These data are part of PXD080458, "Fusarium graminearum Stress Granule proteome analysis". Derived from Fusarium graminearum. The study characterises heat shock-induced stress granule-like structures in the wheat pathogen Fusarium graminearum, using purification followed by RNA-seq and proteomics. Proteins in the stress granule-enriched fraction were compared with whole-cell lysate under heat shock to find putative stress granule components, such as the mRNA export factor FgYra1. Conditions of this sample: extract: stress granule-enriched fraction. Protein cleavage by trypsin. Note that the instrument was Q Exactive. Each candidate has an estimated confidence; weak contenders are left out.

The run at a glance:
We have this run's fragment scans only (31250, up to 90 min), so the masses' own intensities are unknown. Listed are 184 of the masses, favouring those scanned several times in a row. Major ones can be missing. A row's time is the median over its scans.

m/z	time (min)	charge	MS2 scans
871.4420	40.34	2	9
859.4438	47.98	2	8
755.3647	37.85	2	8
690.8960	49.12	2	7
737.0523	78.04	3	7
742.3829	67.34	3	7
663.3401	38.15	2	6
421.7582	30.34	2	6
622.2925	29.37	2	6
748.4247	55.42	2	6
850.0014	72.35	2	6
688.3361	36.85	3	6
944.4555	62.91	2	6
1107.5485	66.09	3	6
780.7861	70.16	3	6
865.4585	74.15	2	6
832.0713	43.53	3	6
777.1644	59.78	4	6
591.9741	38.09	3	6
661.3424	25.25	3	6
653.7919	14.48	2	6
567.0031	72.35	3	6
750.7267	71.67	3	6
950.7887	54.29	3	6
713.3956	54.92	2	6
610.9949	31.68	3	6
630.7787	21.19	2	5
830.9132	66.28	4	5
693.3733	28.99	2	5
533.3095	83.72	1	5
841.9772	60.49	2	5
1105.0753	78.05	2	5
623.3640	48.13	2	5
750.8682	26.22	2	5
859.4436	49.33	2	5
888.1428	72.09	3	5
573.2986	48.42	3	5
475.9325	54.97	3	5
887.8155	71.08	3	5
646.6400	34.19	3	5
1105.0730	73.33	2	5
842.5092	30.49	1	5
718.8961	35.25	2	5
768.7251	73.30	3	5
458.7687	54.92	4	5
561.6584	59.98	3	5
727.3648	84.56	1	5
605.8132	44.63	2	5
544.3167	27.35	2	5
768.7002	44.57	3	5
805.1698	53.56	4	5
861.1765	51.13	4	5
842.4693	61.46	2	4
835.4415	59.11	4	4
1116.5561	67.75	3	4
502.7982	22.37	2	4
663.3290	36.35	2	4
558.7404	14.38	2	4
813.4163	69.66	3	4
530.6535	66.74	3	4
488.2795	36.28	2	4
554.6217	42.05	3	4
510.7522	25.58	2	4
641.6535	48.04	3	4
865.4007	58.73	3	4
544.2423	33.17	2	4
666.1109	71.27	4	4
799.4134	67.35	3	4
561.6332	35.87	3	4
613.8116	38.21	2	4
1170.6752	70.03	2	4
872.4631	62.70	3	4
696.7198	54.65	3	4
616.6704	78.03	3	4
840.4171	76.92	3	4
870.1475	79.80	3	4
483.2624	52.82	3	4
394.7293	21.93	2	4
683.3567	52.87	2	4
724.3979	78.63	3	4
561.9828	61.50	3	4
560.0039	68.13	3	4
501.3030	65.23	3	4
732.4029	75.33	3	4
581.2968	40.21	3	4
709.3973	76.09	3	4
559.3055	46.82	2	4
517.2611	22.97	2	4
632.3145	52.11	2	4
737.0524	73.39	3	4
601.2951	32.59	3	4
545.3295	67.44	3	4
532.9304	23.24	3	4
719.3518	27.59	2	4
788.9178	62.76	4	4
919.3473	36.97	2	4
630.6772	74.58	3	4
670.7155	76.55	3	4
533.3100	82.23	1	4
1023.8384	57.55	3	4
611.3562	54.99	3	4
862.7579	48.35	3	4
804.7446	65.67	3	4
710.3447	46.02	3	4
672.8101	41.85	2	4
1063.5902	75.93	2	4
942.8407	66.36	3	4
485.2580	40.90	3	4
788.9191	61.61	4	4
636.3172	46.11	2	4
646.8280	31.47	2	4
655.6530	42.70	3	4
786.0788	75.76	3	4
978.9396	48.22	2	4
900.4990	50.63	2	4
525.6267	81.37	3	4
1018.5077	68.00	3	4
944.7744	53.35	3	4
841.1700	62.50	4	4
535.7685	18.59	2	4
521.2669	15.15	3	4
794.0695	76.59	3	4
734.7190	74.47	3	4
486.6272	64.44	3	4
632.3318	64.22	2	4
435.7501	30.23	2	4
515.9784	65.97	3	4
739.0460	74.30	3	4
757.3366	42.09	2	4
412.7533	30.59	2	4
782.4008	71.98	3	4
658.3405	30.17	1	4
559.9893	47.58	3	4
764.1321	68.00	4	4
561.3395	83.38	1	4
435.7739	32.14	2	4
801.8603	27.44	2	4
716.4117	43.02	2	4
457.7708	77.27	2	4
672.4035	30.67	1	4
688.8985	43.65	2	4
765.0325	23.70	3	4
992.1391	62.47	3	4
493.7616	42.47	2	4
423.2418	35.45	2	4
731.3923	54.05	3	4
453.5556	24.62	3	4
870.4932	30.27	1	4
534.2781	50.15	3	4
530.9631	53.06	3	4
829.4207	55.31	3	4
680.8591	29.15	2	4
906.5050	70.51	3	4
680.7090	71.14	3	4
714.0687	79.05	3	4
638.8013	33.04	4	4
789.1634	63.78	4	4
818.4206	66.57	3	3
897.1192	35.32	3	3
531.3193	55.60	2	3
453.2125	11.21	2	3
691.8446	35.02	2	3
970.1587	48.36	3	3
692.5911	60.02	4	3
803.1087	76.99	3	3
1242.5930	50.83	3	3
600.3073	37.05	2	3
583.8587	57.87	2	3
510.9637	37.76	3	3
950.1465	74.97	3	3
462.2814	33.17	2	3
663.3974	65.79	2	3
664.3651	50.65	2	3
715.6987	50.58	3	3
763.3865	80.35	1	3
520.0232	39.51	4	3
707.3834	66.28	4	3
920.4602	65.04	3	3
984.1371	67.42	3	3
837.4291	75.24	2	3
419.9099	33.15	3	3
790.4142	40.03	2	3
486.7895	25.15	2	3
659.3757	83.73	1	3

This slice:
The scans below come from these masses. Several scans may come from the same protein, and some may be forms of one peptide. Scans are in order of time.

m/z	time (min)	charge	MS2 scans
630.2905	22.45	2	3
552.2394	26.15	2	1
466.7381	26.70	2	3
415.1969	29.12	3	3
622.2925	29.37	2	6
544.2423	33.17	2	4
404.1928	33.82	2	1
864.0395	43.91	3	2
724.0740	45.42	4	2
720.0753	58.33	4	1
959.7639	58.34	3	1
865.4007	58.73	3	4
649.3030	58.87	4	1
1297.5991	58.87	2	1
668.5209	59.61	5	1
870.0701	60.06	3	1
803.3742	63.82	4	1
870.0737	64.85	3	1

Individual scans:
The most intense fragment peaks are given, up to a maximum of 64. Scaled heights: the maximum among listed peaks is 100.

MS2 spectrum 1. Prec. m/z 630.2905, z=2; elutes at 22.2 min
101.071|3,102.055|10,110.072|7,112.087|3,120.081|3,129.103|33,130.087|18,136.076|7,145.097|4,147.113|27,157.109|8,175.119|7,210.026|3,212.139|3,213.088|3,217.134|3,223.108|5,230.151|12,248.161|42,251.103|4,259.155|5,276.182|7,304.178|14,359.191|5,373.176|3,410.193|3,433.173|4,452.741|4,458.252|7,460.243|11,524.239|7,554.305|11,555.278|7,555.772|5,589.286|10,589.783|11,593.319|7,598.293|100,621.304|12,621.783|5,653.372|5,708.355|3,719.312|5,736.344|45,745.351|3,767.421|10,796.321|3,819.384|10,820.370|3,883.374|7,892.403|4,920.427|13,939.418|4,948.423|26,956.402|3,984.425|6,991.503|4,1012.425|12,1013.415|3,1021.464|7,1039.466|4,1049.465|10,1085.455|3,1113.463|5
Assigned peaks: 598.293: parent-CH4SO++ | 736.344: b6 | 248.161: y2 | 129.103: y1-H2O | 147.113: y1 | 948.423: b8-CH4SO | 130.087: y1-NH3 | 304.178: b2 | 1012.425: b8 | 230.151: y2-H2O | 460.243: y4-CH4SO | 819.384: b7-CH4SO | 102.055: immonium E | 1049.465: b9-CH4SO | 136.076: immonium Y | 458.252: b4 | 276.182: a2 | 524.239: y4 | 883.374: b7 | 984.425: a8 | 1113.463: b9 | 621.783: parent-NH3++ | 359.191: y3-H2O | 719.312: b6-NH3 | 433.173: PGYD internal | 892.403: y8-CH4SO | 956.402: y8 | 112.087: immonium R-NH3 | 1085.455: y9-H2O | 120.081: immonium F
Proposed sequence: RFPGYDM(ox)ETK
Confidence: 0.99

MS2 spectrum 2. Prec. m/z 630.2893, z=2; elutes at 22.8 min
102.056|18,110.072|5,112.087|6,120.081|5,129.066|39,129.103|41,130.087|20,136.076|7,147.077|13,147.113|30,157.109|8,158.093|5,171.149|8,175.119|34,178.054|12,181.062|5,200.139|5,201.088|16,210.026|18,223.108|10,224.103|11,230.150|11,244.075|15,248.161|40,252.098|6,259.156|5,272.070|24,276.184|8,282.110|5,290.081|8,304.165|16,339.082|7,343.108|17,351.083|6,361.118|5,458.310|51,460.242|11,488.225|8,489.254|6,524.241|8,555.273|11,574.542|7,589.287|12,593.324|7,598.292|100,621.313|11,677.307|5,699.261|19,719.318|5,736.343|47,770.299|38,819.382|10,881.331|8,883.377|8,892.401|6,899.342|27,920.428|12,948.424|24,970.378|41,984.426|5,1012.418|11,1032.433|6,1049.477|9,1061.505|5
Same precursor as scan 1. Recurring here: that scan's b6, b7, b8, y1, y2 and y4.
Assigned peaks: 598.292: parent-CH4SO++ | 736.343: b6 | 129.103: y1-H2O | 248.161: y2 | 147.113: y1 | 948.424: b8-CH4SO | 130.087: y1-NH3 | 102.056: immonium E | 621.313: b5 | 230.150: y2-H2O | 460.242: y4-CH4SO | 1012.418: b8 | 819.382: b7-CH4SO | 1049.477: b9-CH4SO | 524.241: y4 | 883.377: b7 | 276.184: a2 | 593.324: a5 | 136.076: immonium Y | 892.401: y8-CH4SO | 112.087: immonium R-NH3 | 120.081: immonium F | 984.426: a8 | 719.318: b6-NH3
Proposed sequence: RFPGYDM(ox)ETK
Confidence: 0.99

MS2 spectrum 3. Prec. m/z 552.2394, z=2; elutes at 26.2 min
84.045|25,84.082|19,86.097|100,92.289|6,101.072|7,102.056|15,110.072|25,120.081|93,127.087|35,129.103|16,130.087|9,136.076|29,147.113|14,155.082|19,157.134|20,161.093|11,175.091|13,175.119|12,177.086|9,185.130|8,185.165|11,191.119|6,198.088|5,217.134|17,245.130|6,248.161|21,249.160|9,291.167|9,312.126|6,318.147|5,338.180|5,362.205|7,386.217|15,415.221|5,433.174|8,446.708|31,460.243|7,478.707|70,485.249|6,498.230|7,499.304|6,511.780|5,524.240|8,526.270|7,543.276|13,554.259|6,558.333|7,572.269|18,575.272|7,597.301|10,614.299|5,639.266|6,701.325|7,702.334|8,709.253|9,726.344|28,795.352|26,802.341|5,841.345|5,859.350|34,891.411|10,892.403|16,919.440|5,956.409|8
Relative to scan 2, this peptide measures about 156.10 Da lighter. Shared peaks include scan 2's y1, y2 and y4.
Assigned peaks: 120.081: immonium F | 478.707: y8++ | 859.350: y7 | 446.708: y8-CH4SO++ | 136.076: immonium Y | 795.352: y7-CH4SO | 84.045: immonium E-H2O | 248.161: y2 | 84.082: immonium K-NH3 | 217.134: a2 | 892.403: y8-CH4SO | 129.103: y1-H2O | 102.056: immonium E | 147.113: y1 | 130.087: y1-NH3 | 709.253: PGYDM(ox)E internal | 956.409: y8 | 433.174: PGYD internal | 524.240: y4 | 460.243: y4-CH4SO | 575.272: y5-CH4SO | 639.266: y5 | 245.130: b2 | 802.341: y6 | 841.345: y7-H2O | 318.147: PGY internal
Proposed sequence: FPGYDM(ox)ETK
Confidence: 0.99

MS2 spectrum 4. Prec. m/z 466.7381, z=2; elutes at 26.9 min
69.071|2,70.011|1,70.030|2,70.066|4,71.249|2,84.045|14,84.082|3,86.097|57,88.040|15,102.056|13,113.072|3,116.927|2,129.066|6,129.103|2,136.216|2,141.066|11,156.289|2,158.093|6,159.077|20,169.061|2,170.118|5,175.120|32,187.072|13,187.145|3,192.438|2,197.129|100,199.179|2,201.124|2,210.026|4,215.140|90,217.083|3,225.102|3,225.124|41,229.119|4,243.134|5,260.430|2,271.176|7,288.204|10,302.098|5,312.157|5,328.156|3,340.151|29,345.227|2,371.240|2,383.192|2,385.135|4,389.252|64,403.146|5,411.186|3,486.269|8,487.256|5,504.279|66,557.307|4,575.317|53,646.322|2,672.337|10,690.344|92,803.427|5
Assigned peaks: 690.344: y6 | 215.140: a2 | 504.279: y4 | 389.252: y3 | 86.097: immonium L/I | 575.317: y5 | 225.124: b2-H2O | 175.120: y1 | 340.151: b3-H2O | 159.077: DA-CO internal | 88.040: immonium D | 84.045: immonium E-H2O | 102.056: a1 | 187.072: DA internal | 288.204: y2 | 672.337: y6-H2O | 486.269: y4-H2O | 271.176: y2-NH3 | 158.093: y1-NH3 | 487.256: y4-NH3 | 803.427: y7 | 243.134: b2 | 302.098: DAD internal | 403.146: DADT internal | 557.307: y5-H2O | 229.119: LD internal | 411.186: b4-H2O | 217.083: DT internal | 201.124: LD-CO internal | 371.240: y3-H2O
Proposed sequence: ELDADTLR
Confidence: 0.99

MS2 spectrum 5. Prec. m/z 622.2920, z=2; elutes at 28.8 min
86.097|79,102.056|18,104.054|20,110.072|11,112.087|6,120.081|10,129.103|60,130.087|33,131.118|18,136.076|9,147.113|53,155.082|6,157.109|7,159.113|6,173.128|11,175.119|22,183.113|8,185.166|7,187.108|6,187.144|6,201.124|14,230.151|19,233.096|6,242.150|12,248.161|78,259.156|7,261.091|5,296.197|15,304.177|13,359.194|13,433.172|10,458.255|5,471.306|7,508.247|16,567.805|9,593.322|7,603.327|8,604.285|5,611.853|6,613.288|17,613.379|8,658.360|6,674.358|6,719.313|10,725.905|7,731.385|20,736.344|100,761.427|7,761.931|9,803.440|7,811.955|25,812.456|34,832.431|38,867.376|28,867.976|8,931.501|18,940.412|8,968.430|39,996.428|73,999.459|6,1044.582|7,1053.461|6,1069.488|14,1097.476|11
Compared with scan 2, this peptide measures about 15.99 Da lighter. Shared peaks include that scan's b6, y1 and y2. Moved by the same mass: scan 2's b7 to 867.376, b8 to 996.428, y4 to 508.247.
Assigned peaks: 736.344: b6 | 248.161: y2 | 996.428: b8 | 129.103: y1-H2O | 147.113: y1 | 968.430: a8 | 130.087: y1-NH3 | 867.376: b7 | 104.054: immonium M | 230.151: y2-H2O | 102.056: immonium E | 613.288: parent-H2O++ | 508.247: y4 | 1069.488: a9 | 304.177: b2 | 359.194: y3-H2O | 1097.476: b9 | 433.172: PGYD internal | 120.081: immonium F | 719.313: b6-NH3 | 136.076: immonium Y | 940.412: y8 | 112.087: immonium R-NH3 | 233.096: ME-CO internal | 155.082: PG internal | 604.285: b5-NH3 | 261.091: ME internal | 458.255: b4
Proposed sequence: RFPGYDMETK
Confidence: 0.99
Probably mixed in: VTIVTGANTGVGR, charge 2, m/z 622.85; its peaks: 175.119: y1 | 201.124: b2 | 603.327: y6 | 674.358: y7 | 731.385: y8 | 832.431: y9 | 931.501: y10 | 1044.582: y11

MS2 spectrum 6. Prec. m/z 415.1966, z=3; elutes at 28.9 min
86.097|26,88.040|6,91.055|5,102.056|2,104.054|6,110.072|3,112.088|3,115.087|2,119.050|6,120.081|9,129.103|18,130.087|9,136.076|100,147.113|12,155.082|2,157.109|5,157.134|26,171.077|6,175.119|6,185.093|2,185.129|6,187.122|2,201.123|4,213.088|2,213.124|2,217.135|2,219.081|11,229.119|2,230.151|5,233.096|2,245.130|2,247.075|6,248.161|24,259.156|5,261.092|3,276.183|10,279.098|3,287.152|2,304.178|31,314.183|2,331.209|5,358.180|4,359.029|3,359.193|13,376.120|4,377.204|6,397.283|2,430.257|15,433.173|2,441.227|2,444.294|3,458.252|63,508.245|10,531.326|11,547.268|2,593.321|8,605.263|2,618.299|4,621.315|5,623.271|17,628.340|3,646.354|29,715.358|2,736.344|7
Same neutral mass as scan 5, at another charge and at about the same time. Recurring here: that scan's b2, b4, b6, y1, y2 and y4.
Assigned peaks: 136.076: immonium Y | 458.252: b4 | 304.178: b2 | 248.161: y2 | 129.103: y1-H2O | 623.271: y5 | 430.257: a4 | 359.193: y3-H2O | 147.113: y1 | 219.081: DM-CO internal | 276.183: a2 | 508.245: y4 | 120.081: immonium F | 130.087: y1-NH3 | 593.321: a5 | 736.344: b6 | 104.054: immonium M | 88.040: immonium D | 247.075: DM internal | 377.204: y3 | 621.315: b5 | 230.151: y2-H2O | 376.120: DME internal | 261.092: ME internal | 112.088: immonium R-NH3 | 279.098: YD internal | 155.082: PG internal | 287.152: b2-NH3 | 433.173: PGYD internal | 605.263: y5-H2O | 102.056: immonium E | 441.227: b4-NH3 | 233.096: ME-CO internal | 245.130: FP internal | 217.135: FP-CO internal
Proposed sequence: RFPGYDMETK
Confidence: 0.99

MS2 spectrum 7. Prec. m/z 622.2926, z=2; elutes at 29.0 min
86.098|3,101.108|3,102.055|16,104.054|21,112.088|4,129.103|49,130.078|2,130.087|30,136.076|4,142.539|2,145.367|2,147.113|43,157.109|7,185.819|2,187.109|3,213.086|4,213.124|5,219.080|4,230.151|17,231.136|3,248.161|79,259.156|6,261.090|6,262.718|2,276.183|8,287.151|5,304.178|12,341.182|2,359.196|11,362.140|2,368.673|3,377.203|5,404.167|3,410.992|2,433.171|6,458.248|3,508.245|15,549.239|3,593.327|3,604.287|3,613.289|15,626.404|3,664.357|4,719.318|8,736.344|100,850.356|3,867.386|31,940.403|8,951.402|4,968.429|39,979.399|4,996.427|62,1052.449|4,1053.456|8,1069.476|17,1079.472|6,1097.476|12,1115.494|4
The same precursor as scan 5 and at about the same time. Recurring here: scan 5's b6, b7, b8, b9, y1, y2, y4 and y8.
Assigned peaks: 736.344: b6 | 248.161: y2 | 996.427: b8 | 129.103: y1-H2O | 147.113: y1 | 968.429: a8 | 867.386: b7 | 130.087: y1-NH3 | 104.054: immonium M | 230.151: y2-H2O | 1069.476: y9-H2O | 102.055: immonium E | 613.289: parent-H2O++ | 508.245: y4 | 1097.476: b9 | 304.178: b2 | 359.196: y3-H2O | 940.403: y8 | 719.318: b6-NH3 | 276.183: a2 | 1079.472: b9-H2O | 261.090: ME internal | 433.171: PGYD internal | 287.151: b2-NH3 | 377.203: y3 | 112.088: immonium R-NH3 | 136.076: immonium Y | 979.399: b8-NH3 | 549.239: b9++ | 101.108: immonium K | 368.673: b6++ | 604.287: b5-NH3 | 850.356: b7-NH3 | 458.248: b4 | 231.136: y2-NH3 | 362.140: MET internal
Proposed sequence: RFPGYDMETK
Confidence: 0.99

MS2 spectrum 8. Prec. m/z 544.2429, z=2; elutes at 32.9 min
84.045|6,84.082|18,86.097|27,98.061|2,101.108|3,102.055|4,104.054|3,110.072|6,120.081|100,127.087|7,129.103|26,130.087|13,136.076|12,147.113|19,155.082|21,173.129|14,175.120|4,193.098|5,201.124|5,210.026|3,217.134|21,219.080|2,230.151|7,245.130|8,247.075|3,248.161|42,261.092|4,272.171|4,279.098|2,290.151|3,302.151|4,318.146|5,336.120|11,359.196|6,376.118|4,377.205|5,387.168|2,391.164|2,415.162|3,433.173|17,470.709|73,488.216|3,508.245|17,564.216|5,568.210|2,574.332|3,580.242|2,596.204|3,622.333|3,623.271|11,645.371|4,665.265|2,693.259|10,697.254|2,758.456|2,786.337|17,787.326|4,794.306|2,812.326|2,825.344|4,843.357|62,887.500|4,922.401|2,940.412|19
Compared with scan 3, this peptide measures about 15.99 Da lighter. The peaks in common include that scan's b2, y1 and y2. Moved by the same mass: scan 3's y4 to 508.245, y5 to 623.271, y6 to 786.337, y7 to 843.357, y8 to 940.412.
Assigned peaks: 120.081: immonium F | 470.709: y8++ | 843.357: y7 | 248.161: y2 | 129.103: y1-H2O | 155.082: PG internal | 217.134: a2 | 147.113: y1 | 940.412: y8 | 84.082: immonium K-NH3 | 508.245: y4 | 433.173: PGYD internal | 786.337: y6 | 130.087: y1-NH3 | 136.076: immonium Y | 623.271: y5 | 336.120: GYD internal | 693.259: PGYDME internal | 245.130: b2 | 127.087: PG-CO internal | 230.151: y2-H2O | 359.196: y3-H2O | 84.045: immonium E-H2O | 377.205: y3 | 318.146: PGY internal | 564.216: PGYDM internal | 102.055: immonium E | 825.344: y7-H2O | 302.151: b3 | 261.092: ME internal | 376.118: DME internal | 104.054: immonium M | 101.108: immonium K | 247.075: DM internal | 279.098: YD internal | 922.401: y8-H2O | 580.242: b5 | 219.080: DM-CO internal
Proposed sequence: FPGYDMETK
Confidence: 0.99

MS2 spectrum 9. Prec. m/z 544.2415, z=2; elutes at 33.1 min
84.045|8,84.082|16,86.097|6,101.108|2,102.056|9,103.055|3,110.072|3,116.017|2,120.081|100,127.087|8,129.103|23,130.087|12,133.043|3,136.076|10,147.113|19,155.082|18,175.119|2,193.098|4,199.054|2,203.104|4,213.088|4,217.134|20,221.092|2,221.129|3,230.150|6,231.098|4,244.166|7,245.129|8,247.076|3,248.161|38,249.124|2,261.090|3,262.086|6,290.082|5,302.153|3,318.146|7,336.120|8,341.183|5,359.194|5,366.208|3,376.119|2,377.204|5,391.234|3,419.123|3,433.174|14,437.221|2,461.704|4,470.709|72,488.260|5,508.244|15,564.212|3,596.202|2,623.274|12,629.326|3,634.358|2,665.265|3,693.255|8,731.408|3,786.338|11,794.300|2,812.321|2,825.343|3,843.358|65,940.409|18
The same precursor as scan 8 and at about the same time. The peaks in common include that scan's y2, y3, y4, y5, y6, y7, y8 and y8++.
Assigned peaks: 120.081: immonium F | 470.709: y8++ | 843.358: y7 | 248.161: y2 | 129.103: y1-H2O | 217.134: a2 | 147.113: y1 | 940.409: y8 | 155.082: PG internal | 84.082: immonium K-NH3 | 508.244: y4 | 433.174: PGYD internal | 130.087: y1-NH3 | 623.274: y5 | 786.338: y6 | 136.076: immonium Y | 102.056: immonium E | 84.045: immonium E-H2O | 336.120: GYD internal | 245.129: b2 | 693.255: PGYDME internal | 127.087: PG-CO internal | 318.146: PGY internal | 230.150: y2-H2O | 359.194: y3-H2O | 377.204: y3 | 461.704: y8-H2O++ | 203.104: ET-CO internal | 231.098: ET internal | 213.088: ET-H2O internal | 193.098: GY-CO internal | 564.212: PGYDM internal | 825.343: y7-H2O | 247.076: DM internal | 261.090: ME internal | 302.153: b3 | 101.108: immonium K | 376.119: DME internal | 221.092: GY internal
Proposed sequence: FPGYDMETK
Confidence: 0.99

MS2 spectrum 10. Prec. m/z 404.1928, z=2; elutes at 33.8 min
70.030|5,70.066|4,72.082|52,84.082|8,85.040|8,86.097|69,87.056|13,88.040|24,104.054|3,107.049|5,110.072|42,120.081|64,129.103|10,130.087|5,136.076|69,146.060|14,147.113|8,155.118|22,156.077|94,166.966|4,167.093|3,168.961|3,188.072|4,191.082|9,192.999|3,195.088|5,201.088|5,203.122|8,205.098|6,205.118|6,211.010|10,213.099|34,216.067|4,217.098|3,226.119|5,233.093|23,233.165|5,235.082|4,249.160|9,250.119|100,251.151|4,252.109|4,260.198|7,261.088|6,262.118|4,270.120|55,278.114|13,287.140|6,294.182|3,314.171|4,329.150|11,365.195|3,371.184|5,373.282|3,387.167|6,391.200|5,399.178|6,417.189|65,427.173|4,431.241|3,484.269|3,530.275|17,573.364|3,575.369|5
Assigned peaks: 250.119: a2 | 156.077: y1 | 136.076: immonium Y | 86.097: immonium L/I | 417.189: y4 | 120.081: immonium F | 270.120: y3 | 110.072: immonium H | 213.099: y2 | 530.275: y5 | 278.114: b2 | 87.056: a1 | 205.098: FG internal | 399.178: y4-H2O | 261.088: b2-NH3 | 195.088: y2-H2O | 391.200: b3 | 262.118: FGG internal | 252.109: y3-H2O
Proposed sequence: NYIFGGH
Confidence: 0.95

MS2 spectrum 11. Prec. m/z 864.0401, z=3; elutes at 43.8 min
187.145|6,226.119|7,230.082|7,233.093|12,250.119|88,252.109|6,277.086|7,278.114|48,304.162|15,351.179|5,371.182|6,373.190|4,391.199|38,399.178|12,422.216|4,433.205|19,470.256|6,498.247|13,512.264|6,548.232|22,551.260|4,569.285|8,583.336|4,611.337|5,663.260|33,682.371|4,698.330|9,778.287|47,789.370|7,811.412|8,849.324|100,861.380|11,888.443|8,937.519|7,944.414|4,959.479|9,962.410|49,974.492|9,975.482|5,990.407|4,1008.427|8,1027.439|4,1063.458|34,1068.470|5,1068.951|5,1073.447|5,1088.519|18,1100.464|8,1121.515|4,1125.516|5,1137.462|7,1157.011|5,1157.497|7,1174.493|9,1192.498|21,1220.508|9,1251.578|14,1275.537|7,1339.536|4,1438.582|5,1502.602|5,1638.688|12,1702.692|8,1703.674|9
Assigned peaks: 849.324: y7 | 250.119: a2 | 962.410: y8 | 278.114: b2 | 778.287: y6 | 391.199: b3 | 1063.458: y9 | 663.260: y5 | 548.232: y4 | 1192.498: y10 | 433.205: y3 | 1088.519: b10 | 304.162: y2 | 1251.578: b11 | 399.178: FGGH internal | 1638.688: y14-CH4SO | 1174.493: y10-H2O | 959.479: b9 | 1100.464: y19++ | 1702.692: y14 | 888.443: b8 | 1275.537: y11-CH4SO | 789.370: b7 | 277.086: M(ox)E internal | 252.109: GGH internal | 351.179: GGHV internal | 1068.470: y19-CH4SO++ | 1157.011: y20++ | 1502.602: y12 | 1339.536: y11 | 373.190: b3-H2O
Proposed sequence: NYIFGGHVAEYM(ox)ETLADDDEER
Confidence: 0.99

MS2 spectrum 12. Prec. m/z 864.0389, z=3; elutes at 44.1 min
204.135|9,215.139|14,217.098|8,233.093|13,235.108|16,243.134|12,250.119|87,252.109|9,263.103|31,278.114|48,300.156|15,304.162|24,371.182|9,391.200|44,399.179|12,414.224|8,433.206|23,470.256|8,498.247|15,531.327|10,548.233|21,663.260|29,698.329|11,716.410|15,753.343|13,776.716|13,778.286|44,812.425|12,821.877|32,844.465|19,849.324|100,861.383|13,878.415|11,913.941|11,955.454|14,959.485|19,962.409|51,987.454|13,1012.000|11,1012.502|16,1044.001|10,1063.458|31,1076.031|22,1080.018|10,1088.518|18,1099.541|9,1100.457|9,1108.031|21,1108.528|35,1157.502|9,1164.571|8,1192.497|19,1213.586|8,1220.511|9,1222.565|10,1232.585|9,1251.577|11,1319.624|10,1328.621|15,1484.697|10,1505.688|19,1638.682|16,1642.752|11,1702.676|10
The same precursor as scan 11 and at about the same time. The peaks in common include scan 11's y5, y6, y7, y8, y9, y10, y14 and y19++.
Assigned peaks: 849.324: y7 | 250.119: a2 | 962.409: y8 | 278.114: b2 | 391.200: b3 | 778.286: y6 | 1063.458: y9 | 663.260: y5 | 304.162: y2 | 433.206: y3 | 548.233: y4 | 1192.497: y10 | 1088.518: b10 | 1638.682: y14-CH4SO | 215.139: TL internal | 399.179: FGGH internal | 1251.577: b11 | 1702.676: y14 | 252.109: GGH internal | 1100.457: y19++
Proposed sequence: NYIFGGHVAEYM(ox)ETLADDDEER
Confidence: 0.99
Probably mixed in: IEGVDDTNAANFYLGK, charge 2, m/z 863.92; its peaks: 204.135: y2 | 243.134: b2 | 300.156: b3 | 1213.586: y11 | 1328.621: y12 | 1484.697: y14

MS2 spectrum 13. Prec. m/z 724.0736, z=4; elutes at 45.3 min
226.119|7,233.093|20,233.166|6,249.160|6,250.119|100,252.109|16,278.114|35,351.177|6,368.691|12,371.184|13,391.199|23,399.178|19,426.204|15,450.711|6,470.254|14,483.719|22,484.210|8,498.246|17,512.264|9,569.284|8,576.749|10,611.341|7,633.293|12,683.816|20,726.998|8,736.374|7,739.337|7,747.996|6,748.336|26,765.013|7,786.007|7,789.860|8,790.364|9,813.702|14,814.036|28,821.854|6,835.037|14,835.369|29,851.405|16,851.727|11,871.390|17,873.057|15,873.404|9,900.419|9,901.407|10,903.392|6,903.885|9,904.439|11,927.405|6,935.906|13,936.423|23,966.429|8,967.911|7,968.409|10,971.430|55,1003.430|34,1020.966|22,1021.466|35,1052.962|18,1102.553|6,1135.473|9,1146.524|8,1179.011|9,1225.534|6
Relative to scan 11, the neutral mass is about 303.17 Da heavier. Shared peaks include that scan's b2 and b3. Shifted by that mass: that scan's y3 to 736.374 (y5 here), y4 to 851.405 (y6 here), y5 to 966.429 (y7 here).
Assigned peaks: 250.119: a2 | 971.430: y16-CH4SO++ | 1021.466: y17-CH4SO++ isotope | 278.114: b2 | 1003.430: y16++ | 835.369: y21+++ isotope | 748.336: y12++ | 391.199: b3 | 483.719: y7++ | 1020.966: y17-CH4SO++ | 683.816: y11++ | 399.178: FGGH internal | 1052.962: y17++ | 871.390: y14-CH4SO++ | 252.109: GGH internal | 851.405: y6 | 426.204: y6++ | 835.037: y21+++ | 935.906: y15-CH4SO++ | 368.691: y5++ | 633.293: y10++ | 576.749: y9++ | 968.409: y15++ isotope | 790.364: y13-CH4SO++ isotope | 1135.473: y9-NH3 | 966.429: y7 | 789.860: y13-CH4SO++ | 736.374: y5 | 967.911: y15++ | 739.337: y12-H2O++ | 786.007: y20+++ | 821.854: y13++ | 903.392: y14++ | 351.177: GGHV internal | 747.996: y18+++
Proposed sequence: NYIFGGHVAEYM(ox)ETLADDDEERFR
Confidence: 0.99

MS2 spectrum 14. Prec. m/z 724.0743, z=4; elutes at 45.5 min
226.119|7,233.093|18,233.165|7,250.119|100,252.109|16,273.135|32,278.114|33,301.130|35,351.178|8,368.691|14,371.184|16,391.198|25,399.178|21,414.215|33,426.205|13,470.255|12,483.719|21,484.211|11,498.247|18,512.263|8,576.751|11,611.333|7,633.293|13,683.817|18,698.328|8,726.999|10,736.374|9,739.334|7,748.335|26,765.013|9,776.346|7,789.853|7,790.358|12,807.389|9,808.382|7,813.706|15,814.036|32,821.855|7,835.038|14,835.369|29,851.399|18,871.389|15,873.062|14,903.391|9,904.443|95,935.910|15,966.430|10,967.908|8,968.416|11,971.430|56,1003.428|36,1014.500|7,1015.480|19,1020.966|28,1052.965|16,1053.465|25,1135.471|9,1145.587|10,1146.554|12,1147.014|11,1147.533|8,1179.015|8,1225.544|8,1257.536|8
The same precursor as scan 13 and at about the same time. The peaks in common include scan 13's y11++, y12++, y13++, y14++, y15++, y16++, y17++ and y21+++.
Assigned peaks: 250.119: a2 | 971.430: y16-CH4SO++ | 1003.428: y16++ | 278.114: b2 | 835.369: y21+++ isotope | 1020.966: y17-CH4SO++ | 748.335: y12++ | 1053.465: y17++ isotope | 391.198: b3 | 483.719: y7++ | 399.178: FGGH internal | 851.399: y6 | 683.817: y11++ | 1052.965: y17++ | 252.109: GGH internal | 871.389: y14-CH4SO++ | 935.910: y15-CH4SO++ | 368.691: y5++ | 835.038: y21+++ | 426.205: y6++ | 633.293: y10++ | 790.358: y13-CH4SO++ isotope | 576.751: y9++ | 968.416: y15++ isotope | 966.430: y7 | 736.374: y5 | 1135.471: y9-NH3 | 903.391: y14++ | 351.178: GGHV internal | 967.908: y15++ | 739.334: y12-H2O++ | 789.853: y13-CH4SO++ | 821.855: y13++
Proposed sequence: NYIFGGHVAEYM(ox)ETLADDDEERFR
Confidence: 0.99
Probably mixed in: NWLQPPEEGFTK, charge 2, m/z 723.35; its peaks: 301.130: b2 | 414.215: b3 | 807.389: y7 | 904.443: y8 | 1145.587: y10

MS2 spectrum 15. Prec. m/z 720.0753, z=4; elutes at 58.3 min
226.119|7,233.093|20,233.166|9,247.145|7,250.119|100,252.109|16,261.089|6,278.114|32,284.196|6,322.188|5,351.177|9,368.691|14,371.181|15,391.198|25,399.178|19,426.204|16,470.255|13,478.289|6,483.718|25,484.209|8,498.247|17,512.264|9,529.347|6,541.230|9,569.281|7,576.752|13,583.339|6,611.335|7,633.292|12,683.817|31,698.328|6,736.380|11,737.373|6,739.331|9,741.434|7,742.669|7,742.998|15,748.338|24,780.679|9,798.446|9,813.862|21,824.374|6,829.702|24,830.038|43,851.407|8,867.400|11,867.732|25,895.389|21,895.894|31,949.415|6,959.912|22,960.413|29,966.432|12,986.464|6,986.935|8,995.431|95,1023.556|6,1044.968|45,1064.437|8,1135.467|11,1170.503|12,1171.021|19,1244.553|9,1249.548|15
Relative to scan 13, the neutral mass is about 15.99 Da lighter. Recurring here: that scan's y6, y6++, y7, y7++, y9++, y10++, y11++ and y12++. Moved by the same mass, divided by the ion's charge: scan 13's y13++ to 813.862, y14++ to 895.389, y15++ to 959.912, y16++ to 995.431, y17++ to 1044.968.
Assigned peaks: 250.119: a2 | 995.431: y16++ | 1044.968: y17++ | 830.038: y21+++ isotope | 278.114: b2 | 683.817: y11++ | 895.894: y14++ isotope | 960.413: y15++ isotope | 391.198: b3 | 867.732: y22+++ isotope | 483.718: y7++ | 748.338: y12++ | 829.702: y21+++ | 959.912: y15++ | 895.389: y14++ | 813.862: y13++ | 399.178: FGGH internal | 426.204: y6++ | 252.109: GGH internal | 742.998: y18+++ isotope | 368.691: y5++ | 576.752: y9++ | 966.432: y7 | 633.292: y10++ | 1135.467: y9-NH3 | 736.380: y5 | 867.400: y22+++ | 739.331: y12-H2O++ | 780.679: y20+++ | 351.177: GGHV internal | 541.230: y8++ | 851.407: y6 | 1064.437: y8-NH3 | 742.669: y18+++ | 478.289: y3 | 261.089: b2-NH3 | 322.188: y2
Proposed sequence: NYIFGGHVAEYMETLADDDEERFR
Confidence: 0.99

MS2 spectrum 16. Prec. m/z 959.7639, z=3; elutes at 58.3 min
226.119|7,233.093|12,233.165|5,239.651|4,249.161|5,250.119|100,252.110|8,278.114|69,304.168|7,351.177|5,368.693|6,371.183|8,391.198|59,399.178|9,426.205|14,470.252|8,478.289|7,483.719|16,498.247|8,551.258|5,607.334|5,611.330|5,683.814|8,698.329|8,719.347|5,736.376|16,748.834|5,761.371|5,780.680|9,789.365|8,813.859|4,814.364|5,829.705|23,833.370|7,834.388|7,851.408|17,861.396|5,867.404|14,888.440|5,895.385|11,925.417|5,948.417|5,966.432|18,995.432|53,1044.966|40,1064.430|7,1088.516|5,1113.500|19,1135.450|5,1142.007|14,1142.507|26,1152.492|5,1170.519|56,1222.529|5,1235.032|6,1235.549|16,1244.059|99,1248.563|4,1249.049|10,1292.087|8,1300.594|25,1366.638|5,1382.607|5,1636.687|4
The same neutral mass as scan 15, in a different charge state and at about the same time. Recurring here: scan 15's y7++, y11++, y13++, y14++, y16++, y17++, y21+++ and y22+++.
Assigned peaks: 250.119: a2 | 1244.059: y21++ | 278.114: b2 | 391.198: b3 | 1170.519: y20++ | 995.432: y16++ | 1044.966: y17++ | 1142.507: y19++ isotope | 1300.594: y22++ | 829.705: y21+++ | 1113.500: y18++ | 966.432: y7 | 851.408: y6 | 1235.549: y21-NH3++ | 736.376: y5 | 483.719: y7++ | 1142.007: y19++ | 426.205: y6++ | 867.404: y22+++ | 895.385: y14++ | 399.178: FGGH internal | 683.814: y11++ | 252.110: GGH internal | 789.365: b7 | 1292.087: y22-NH3++ | 834.388: y6-NH3 | 304.168: y4++ | 1064.430: y8-NH3 | 478.289: y3 | 368.693: y5++ | 1235.032: y21-H2O++ | 1366.638: y11 | 1088.516: b10 | 761.371: a7 | 607.334: y4 | 814.364: y13++ isotope | 888.440: b8 | 948.417: y7-H2O | 351.177: GGHV internal | 719.347: y5-NH3 | 1382.607: b12 | 1152.492: y9 | 813.859: y13++ | 1248.563: y10-NH3 | 239.651: y3++
Proposed sequence: NYIFGGHVAEYMETLADDDEERFR
Confidence: 0.99

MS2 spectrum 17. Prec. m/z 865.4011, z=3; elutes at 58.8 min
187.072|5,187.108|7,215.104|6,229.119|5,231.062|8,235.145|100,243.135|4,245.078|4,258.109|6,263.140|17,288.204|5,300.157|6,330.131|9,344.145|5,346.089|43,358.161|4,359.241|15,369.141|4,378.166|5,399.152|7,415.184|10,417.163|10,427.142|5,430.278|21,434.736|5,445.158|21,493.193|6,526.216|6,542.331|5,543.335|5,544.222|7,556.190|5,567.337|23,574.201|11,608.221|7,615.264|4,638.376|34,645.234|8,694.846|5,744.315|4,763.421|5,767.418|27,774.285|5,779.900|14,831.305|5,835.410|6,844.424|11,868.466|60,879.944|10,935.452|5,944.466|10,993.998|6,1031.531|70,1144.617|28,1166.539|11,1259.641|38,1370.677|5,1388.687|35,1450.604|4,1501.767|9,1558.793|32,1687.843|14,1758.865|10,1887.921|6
Assigned peaks: 235.145: a2 | 1031.531: y9 | 868.466: y8 | 346.089: DDD internal | 1259.641: y11 | 1388.687: y12 | 638.376: y6 | 1558.793: y14 | 1144.617: y10 | 767.418: y7 | 567.337: y5 | 430.278: y4 | 445.158: VDDD internal | 263.140: b2 | 359.241: y3 | 1687.843: y15 | 779.900: y14++ | 1166.539: y21++ | 844.424: y15++ | 879.944: y16++ | 1758.865: y16 | 944.466: y17++ | 415.184: DVEA internal | 330.131: VDD internal | 1501.767: y13 | 231.062: DD internal | 187.108: VD-CO internal | 608.221: b5 | 258.109: AEG internal | 493.193: b4 | 1887.921: y17 | 215.104: VD internal | 835.410: y15-H2O++ | 993.998: y18++ | 300.157: VEA internal | 434.736: y8++ | 1370.677: y12-H2O | 344.145: DVE internal | 288.204: y2 | 935.452: y17-H2O++ | 378.166: b3 | 187.072: EG internal | 694.846: y12++ | 229.119: VE internal | 245.078: ED internal | 243.135: LE internal | 1450.604: b13 | 358.161: LED internal
Proposed sequence: YVDDDVEAEGLEDLYTEAHAAIR
Confidence: 0.99

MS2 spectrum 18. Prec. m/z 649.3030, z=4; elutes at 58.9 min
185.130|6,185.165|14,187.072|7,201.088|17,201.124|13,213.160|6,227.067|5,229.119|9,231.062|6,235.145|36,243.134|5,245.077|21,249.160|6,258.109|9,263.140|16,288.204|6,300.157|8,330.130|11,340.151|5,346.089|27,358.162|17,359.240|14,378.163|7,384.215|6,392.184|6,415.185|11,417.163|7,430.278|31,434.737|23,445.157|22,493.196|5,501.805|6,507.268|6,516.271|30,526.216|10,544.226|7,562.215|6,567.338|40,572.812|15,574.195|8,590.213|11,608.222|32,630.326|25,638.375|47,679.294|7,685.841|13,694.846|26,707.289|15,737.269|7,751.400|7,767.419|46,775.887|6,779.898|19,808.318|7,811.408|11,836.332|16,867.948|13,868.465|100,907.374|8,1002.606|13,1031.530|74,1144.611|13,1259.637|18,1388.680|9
The same neutral mass as scan 17, at another charge and at about the same time. The peaks in common include scan 17's y8, y8++, y9, y10, y11, y12, y12++ and y14++.
Assigned peaks: 868.465: y8 | 1031.530: y9 | 638.375: y6 | 767.419: y7 | 567.338: y5 | 235.145: a2 | 608.222: b5 | 430.278: y4 | 516.271: y9++ | 346.089: DDD internal | 694.846: y12++ | 630.326: y11++ | 434.737: y8++ | 445.157: VDDD internal | 245.077: ED internal | 779.898: y14++ | 1259.637: y11 | 201.088: EA internal | 358.162: LED internal | 263.140: b2 | 836.332: b7 | 707.289: b6 | 572.812: y10++ | 359.240: y3 | 685.841: y12-H2O++ | 201.124: VE-CO internal | 1144.611: y10 | 415.185: DVEA internal | 330.130: VDD internal | 590.213: b5-H2O | 229.119: VE internal | 258.109: AEG internal | 1388.680: y12 | 907.374: b8 | 300.157: VEA internal | 679.294: a6 | 187.072: EG internal | 378.163: b3 | 231.062: DD internal | 185.130: AI internal | 507.268: y9-H2O++ | 288.204: y2 | 392.184: DLY internal | 384.215: y7++ | 340.151: LED-H2O internal | 243.134: LE internal | 493.196: b4 | 227.067: ED-H2O internal
Proposed sequence: YVDDDVEAEGLEDLYTEAHAAIR
Confidence: 0.99

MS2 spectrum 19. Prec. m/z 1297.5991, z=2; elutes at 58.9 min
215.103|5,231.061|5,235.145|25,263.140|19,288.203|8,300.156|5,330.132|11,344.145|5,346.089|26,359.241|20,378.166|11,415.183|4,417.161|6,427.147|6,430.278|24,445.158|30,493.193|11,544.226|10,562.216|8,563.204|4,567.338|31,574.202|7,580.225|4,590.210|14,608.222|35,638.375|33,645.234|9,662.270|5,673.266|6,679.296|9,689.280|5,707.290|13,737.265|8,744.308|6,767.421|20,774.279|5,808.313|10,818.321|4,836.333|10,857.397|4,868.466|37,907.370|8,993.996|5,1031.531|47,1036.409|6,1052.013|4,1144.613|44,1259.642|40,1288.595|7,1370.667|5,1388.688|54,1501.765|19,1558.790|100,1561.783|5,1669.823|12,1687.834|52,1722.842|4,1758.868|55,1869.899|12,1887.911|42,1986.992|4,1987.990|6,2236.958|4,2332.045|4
Same neutral mass as scan 18, at another charge and at about the same time. Recurring here: scan 18's y5, y6, y7, y8, y9, y10, y11 and y12.
Assigned peaks: 1558.790: y14 | 1758.868: y16 | 1388.688: y12 | 1687.834: y15 | 1031.531: y9 | 1144.613: y10 | 1887.911: y17 | 1259.642: y11 | 868.466: y8 | 608.222: b5 | 638.375: y6 | 567.338: y5 | 445.158: VDDD internal | 346.089: DDD internal | 235.145: a2 | 430.278: y4 | 359.241: y3 | 767.421: y7 | 263.140: b2 | 1501.765: y13 | 590.210: b5-H2O | 707.290: b6 | 1869.899: y17-H2O | 1669.823: y15-H2O | 493.193: b4 | 330.132: VDD internal | 378.166: b3 | 836.333: b7 | 679.296: a6 | 907.370: b8 | 288.203: y2 | 1288.595: parent-H2O++ | 1987.990: y18 isotope | 1036.409: b9 | 1370.667: y12-H2O | 344.145: DVE internal | 215.103: VD internal | 993.996: y18++ | 300.156: VEA internal | 231.061: DD internal | 689.280: b6-H2O | 415.183: DVEA internal | 580.225: a5 | 818.321: b7-H2O | 2332.045: y21 | 1986.992: y18
Proposed sequence: YVDDDVEAEGLEDLYTEAHAAIR
Confidence: 0.99

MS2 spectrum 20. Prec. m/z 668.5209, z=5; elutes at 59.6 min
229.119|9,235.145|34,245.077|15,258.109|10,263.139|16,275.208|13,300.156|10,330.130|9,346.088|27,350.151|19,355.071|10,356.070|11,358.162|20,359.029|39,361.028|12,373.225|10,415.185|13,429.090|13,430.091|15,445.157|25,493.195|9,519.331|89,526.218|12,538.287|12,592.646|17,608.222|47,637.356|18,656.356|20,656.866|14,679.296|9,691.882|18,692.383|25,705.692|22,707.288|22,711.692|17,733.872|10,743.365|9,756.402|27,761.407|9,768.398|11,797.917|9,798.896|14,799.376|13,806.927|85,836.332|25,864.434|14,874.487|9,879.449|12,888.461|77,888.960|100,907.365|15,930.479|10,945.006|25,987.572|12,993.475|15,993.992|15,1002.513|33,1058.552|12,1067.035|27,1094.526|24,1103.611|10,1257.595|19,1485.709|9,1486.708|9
Relative to scan 19, the neutral mass is about 744.38 Da heavier. Recurring here: that scan's b2, b4, b5, b6, b7 and b8.
Assigned peaks: 888.960: y15++ isotope | 519.331: y4 | 806.927: y14++ | 888.461: y15++ | 608.222: b5 | 235.145: a2 | 1002.513: y17++ | 346.088: DDD internal | 756.402: y13++ | 1067.035: y18++ | 945.006: y16++ | 836.332: b7 | 445.157: VDDD internal | 692.383: y12++ isotope | 707.288: b6 | 358.162: LED internal | 656.356: y11++ | 691.882: y12++ | 592.646: y15+++ | 711.692: y18+++ | 263.139: b2 | 907.365: b8 | 245.077: ED internal | 993.992: y17-NH3++ | 415.185: DVEA internal | 275.208: y2 | 538.287: y14+++ | 879.449: y15-H2O++ | 768.398: y20+++ | 258.109: AEG internal | 373.225: PFK internal | 300.156: VEA internal | 229.119: VE internal | 679.296: a6 | 330.130: VDD internal | 797.917: y14-H2O++ | 493.195: b4
Proposed sequence: YVDDDVEAEGLEDLYTEAHAAIREDPFKK
Confidence: 0.99

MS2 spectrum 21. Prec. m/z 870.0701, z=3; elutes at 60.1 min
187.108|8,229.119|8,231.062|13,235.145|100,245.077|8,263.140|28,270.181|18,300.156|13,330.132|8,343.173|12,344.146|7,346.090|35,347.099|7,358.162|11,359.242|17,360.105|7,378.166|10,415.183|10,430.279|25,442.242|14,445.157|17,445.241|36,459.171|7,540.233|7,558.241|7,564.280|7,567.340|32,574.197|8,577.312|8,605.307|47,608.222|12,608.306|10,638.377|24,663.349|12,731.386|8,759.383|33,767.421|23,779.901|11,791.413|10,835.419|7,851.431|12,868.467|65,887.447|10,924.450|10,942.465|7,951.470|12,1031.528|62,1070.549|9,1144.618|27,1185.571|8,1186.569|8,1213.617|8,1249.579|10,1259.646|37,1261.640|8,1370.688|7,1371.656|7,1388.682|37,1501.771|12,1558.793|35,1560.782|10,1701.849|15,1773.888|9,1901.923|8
Against scan 19, this peptide measures about 14.00 Da heavier. Shared peaks include scan 19's y7, y8, y9, y10, y11, y12, y13 and y14. Shifted by that mass: scan 19's y15 to 1701.849, y17 to 1901.923.
Assigned peaks: 235.145: a2 | 868.467: y8 | 1031.528: y9 | 1388.682: y12 | 1259.646: y11 | 1558.793: y14 | 346.090: DDD internal | 567.340: y5 | 263.140: b2 | 1144.618: y10 | 430.279: y4 | 638.377: y6 | 767.421: y7 | 445.157: VDDD internal | 359.242: y3 | 1701.849: y15 | 300.156: VEA internal | 231.062: DD internal | 608.222: b5 | 1501.771: y13 | 951.470: y17++ | 851.431: y15++ | 779.901: y14++ | 358.162: LED internal | 378.166: b3 | 415.183: DVEA internal | 330.132: VDD internal | 245.077: ED internal | 229.119: VE internal | 1901.923: y17 | 459.171: DDVE internal | 1371.656: y12-NH3 | 942.465: y17-H2O++ | 344.146: DVE internal | 1370.688: y12-H2O
Proposed sequence: YVDDDVEAE(me)GLEDLYTEAHAAIR
Confidence: 0.85

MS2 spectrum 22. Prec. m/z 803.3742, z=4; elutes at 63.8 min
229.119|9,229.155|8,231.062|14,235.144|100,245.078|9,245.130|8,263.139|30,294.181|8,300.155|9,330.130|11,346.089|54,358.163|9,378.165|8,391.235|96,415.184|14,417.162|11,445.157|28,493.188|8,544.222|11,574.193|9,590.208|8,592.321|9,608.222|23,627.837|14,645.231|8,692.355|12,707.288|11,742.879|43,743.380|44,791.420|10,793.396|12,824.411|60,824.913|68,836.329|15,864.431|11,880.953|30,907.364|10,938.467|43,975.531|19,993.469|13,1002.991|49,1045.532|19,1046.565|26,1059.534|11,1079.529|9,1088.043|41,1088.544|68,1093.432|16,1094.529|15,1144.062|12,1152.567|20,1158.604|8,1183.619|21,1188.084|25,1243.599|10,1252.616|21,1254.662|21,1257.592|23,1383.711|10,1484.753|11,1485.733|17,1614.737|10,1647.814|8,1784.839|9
Relative to scan 20, the neutral mass is about 128.10 Da lighter. Shared peaks include that scan's b2, b4, b5, b6, b7 and b8. Shifted by that mass, divided by the ion's charge: scan 20's y4 to 391.235 (y3 here), y12++ to 627.837 (y11++ here), y13++ to 692.355 (y12++ here), y14++ to 742.879 (y13++ here), y15++ to 824.411 (y14++ here).
Assigned peaks: 235.144: a2 | 391.235: y3 | 824.913: y14++ isotope | 1088.544: y19++ isotope | 824.411: y14++ | 346.089: DDD internal | 1002.991: y17++ | 743.380: y13++ isotope | 938.467: y16++ | 742.879: y13++ | 1088.043: y19++ | 880.953: y15++ | 263.139: b2 | 445.157: VDDD internal | 1046.565: y9 | 1188.084: y21++ | 608.222: b5 | 1183.619: y10 | 1252.616: y22++ | 1254.662: y11 | 1152.567: y20++ | 975.531: y8 | 1093.432: b10 | 836.329: b7 | 231.062: DD internal | 627.837: y11++ | 415.184: DVEA internal | 692.355: y12++ | 1144.062: y20-NH3++ | 1059.534: y18++ | 330.130: VDD internal | 707.288: b6 | 1484.753: y13 | 907.364: b8 | 1383.711: y12 | 1243.599: y22-H2O++ | 300.155: VEA internal | 358.163: LED internal | 1079.529: y19-NH3++ | 592.321: y10++ | 229.119: VE internal | 245.078: ED internal | 378.165: b3 | 245.130: b2-H2O | 493.188: b4 | 590.208: b5-H2O | 1647.814: y14 | 294.181: y2
Proposed sequence: YVDDDVEAEGLEDLYTEAHAAIREDPFK
Confidence: 0.99

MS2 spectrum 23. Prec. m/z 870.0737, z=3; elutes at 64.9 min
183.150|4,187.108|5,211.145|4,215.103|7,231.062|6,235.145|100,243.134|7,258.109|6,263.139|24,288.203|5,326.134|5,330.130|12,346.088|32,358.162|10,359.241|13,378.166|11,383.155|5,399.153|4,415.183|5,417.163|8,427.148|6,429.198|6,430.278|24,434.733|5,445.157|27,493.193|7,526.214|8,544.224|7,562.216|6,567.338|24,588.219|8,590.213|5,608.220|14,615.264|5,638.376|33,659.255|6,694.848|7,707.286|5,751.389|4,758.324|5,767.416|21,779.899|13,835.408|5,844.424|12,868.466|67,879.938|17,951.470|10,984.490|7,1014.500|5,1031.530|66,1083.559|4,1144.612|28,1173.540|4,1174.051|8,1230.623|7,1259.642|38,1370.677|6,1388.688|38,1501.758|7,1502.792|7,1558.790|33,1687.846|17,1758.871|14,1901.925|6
Same precursor as scan 21, but 5 min later. A modification may sit on another residue here, which would move the fragments between the two sites. Recurring here: that scan's y10, y11, y12, y13, y14, y14++, y17 and y17++.
Assigned peaks: 235.145: a2 | 868.466: y8 | 1031.530: y9 | 1388.688: y12 | 1259.642: y11 | 1558.790: y14 | 638.376: y6 | 346.088: DDD internal | 1144.612: y10 | 445.157: VDDD internal | 263.139: b2 | 567.338: y5 | 430.278: y4 | 767.416: y7 | 1687.846: y15 | 879.938: y16++ | 1758.871: y16 | 608.220: b5 | 359.241: y3 | 779.899: y14++ | 844.424: y15++ | 330.130: VDD internal | 378.166: b3 | 358.162: DVE(me) internal | 951.470: y17++ | 1174.051: y21++ isotope | 1501.758: y13 | 493.193: b4 | 215.103: VD internal | 243.134: VE(me) internal | 694.848: y12++ | 429.198: DVE(me)A internal | 258.109: AEG internal | 231.062: DD internal | 1370.677: y12-H2O | 1901.925: y17 | 288.203: y2 | 187.108: VD-CO internal | 707.286: b6 | 835.408: y15-H2O++ | 590.213: b5-H2O | 415.183: GLED internal | 434.733: y8++ | 1014.500: y9-NH3 | 1173.540: y21++ | 751.389: y13++
Proposed sequence: YVDDDVE(me)AEGLEDLYTEAHAAIR
Confidence: 0.90

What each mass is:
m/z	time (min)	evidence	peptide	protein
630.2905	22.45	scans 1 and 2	RFPGYDM(ox)ETK	Large ribosomal subunit protein uL18 C-terminal eukaryotes domain-containing protein (A0A2H3GVD0)
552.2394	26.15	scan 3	FPGYDM(ox)ETK	Large ribosomal subunit protein uL18 C-terminal eukaryotes domain-containing protein (A0A2H3GVD0)
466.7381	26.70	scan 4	ELDADTLR	Large ribosomal subunit protein uL18 C-terminal eukaryotes domain-containing protein (A0A2H3GVD0)
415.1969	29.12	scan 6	RFPGYDMETK	Large ribosomal subunit protein uL18 C-terminal eukaryotes domain-containing protein (A0A2H3GVD0)
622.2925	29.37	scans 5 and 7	RFPGYDMETK	Large ribosomal subunit protein uL18 C-terminal eukaryotes domain-containing protein (A0A2H3GVD0)
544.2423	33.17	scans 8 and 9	FPGYDMETK	Large ribosomal subunit protein uL18 C-terminal eukaryotes domain-containing protein (A0A2H3GVD0)
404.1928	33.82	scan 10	NYIFGGH	Large ribosomal subunit protein uL18 C-terminal eukaryotes domain-containing protein (A0A2H3GVD0)
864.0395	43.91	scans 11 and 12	NYIFGGHVAEYM(ox)ETLADDDEER	Large ribosomal subunit protein uL18 C-terminal eukaryotes domain-containing protein (A0A2H3GVD0)
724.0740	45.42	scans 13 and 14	NYIFGGHVAEYM(ox)ETLADDDEERFR	Large ribosomal subunit protein uL18 C-terminal eukaryotes domain-containing protein (A0A2H3GVD0)
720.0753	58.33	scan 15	NYIFGGHVAEYMETLADDDEERFR	Large ribosomal subunit protein uL18 C-terminal eukaryotes domain-containing protein (A0A2H3GVD0)
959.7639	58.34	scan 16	NYIFGGHVAEYMETLADDDEERFR	Large ribosomal subunit protein uL18 C-terminal eukaryotes domain-containing protein (A0A2H3GVD0)
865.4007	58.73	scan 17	YVDDDVEAEGLEDLYTEAHAAIR	Large ribosomal subunit protein uL18 C-terminal eukaryotes domain-containing protein (A0A2H3GVD0)
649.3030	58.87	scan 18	YVDDDVEAEGLEDLYTEAHAAIR	Large ribosomal subunit protein uL18 C-terminal eukaryotes domain-containing protein (A0A2H3GVD0)
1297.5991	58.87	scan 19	YVDDDVEAEGLEDLYTEAHAAIR	Large ribosomal subunit protein uL18 C-terminal eukaryotes domain-containing protein (A0A2H3GVD0)
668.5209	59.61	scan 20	YVDDDVEAEGLEDLYTEAHAAIREDPFKK	Large ribosomal subunit protein uL18 C-terminal eukaryotes domain-containing protein (A0A2H3GVD0)
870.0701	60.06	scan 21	YVDDDVEAE(me)GLEDLYTEAHAAIR	Large ribosomal subunit protein uL18 C-terminal eukaryotes domain-containing protein (A0A2H3GVD0)
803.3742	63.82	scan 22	YVDDDVEAEGLEDLYTEAHAAIREDPFK	Large ribosomal subunit protein uL18 C-terminal eukaryotes domain-containing protein (A0A2H3GVD0)
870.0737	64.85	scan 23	YVDDDVE(me)AEGLEDLYTEAHAAIR	Large ribosomal subunit protein uL18 C-terminal eukaryotes domain-containing protein (A0A2H3GVD0)

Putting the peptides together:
- Scans 1, 2, 3, 4, 5, 6, 7, 8, 9, 10, 11, 12, 13, 14, 15, 16, 17, 18, 19, 20, 21, 22 and 23: 9 peptides of Large ribosomal subunit protein uL18 C-terminal eukaryotes domain-containing protein (FUG_LOCUS178998, A0A2H3GVD0, Gibberella zeae). These scans cover residues 181-222 and 228-256 of its 301 residues.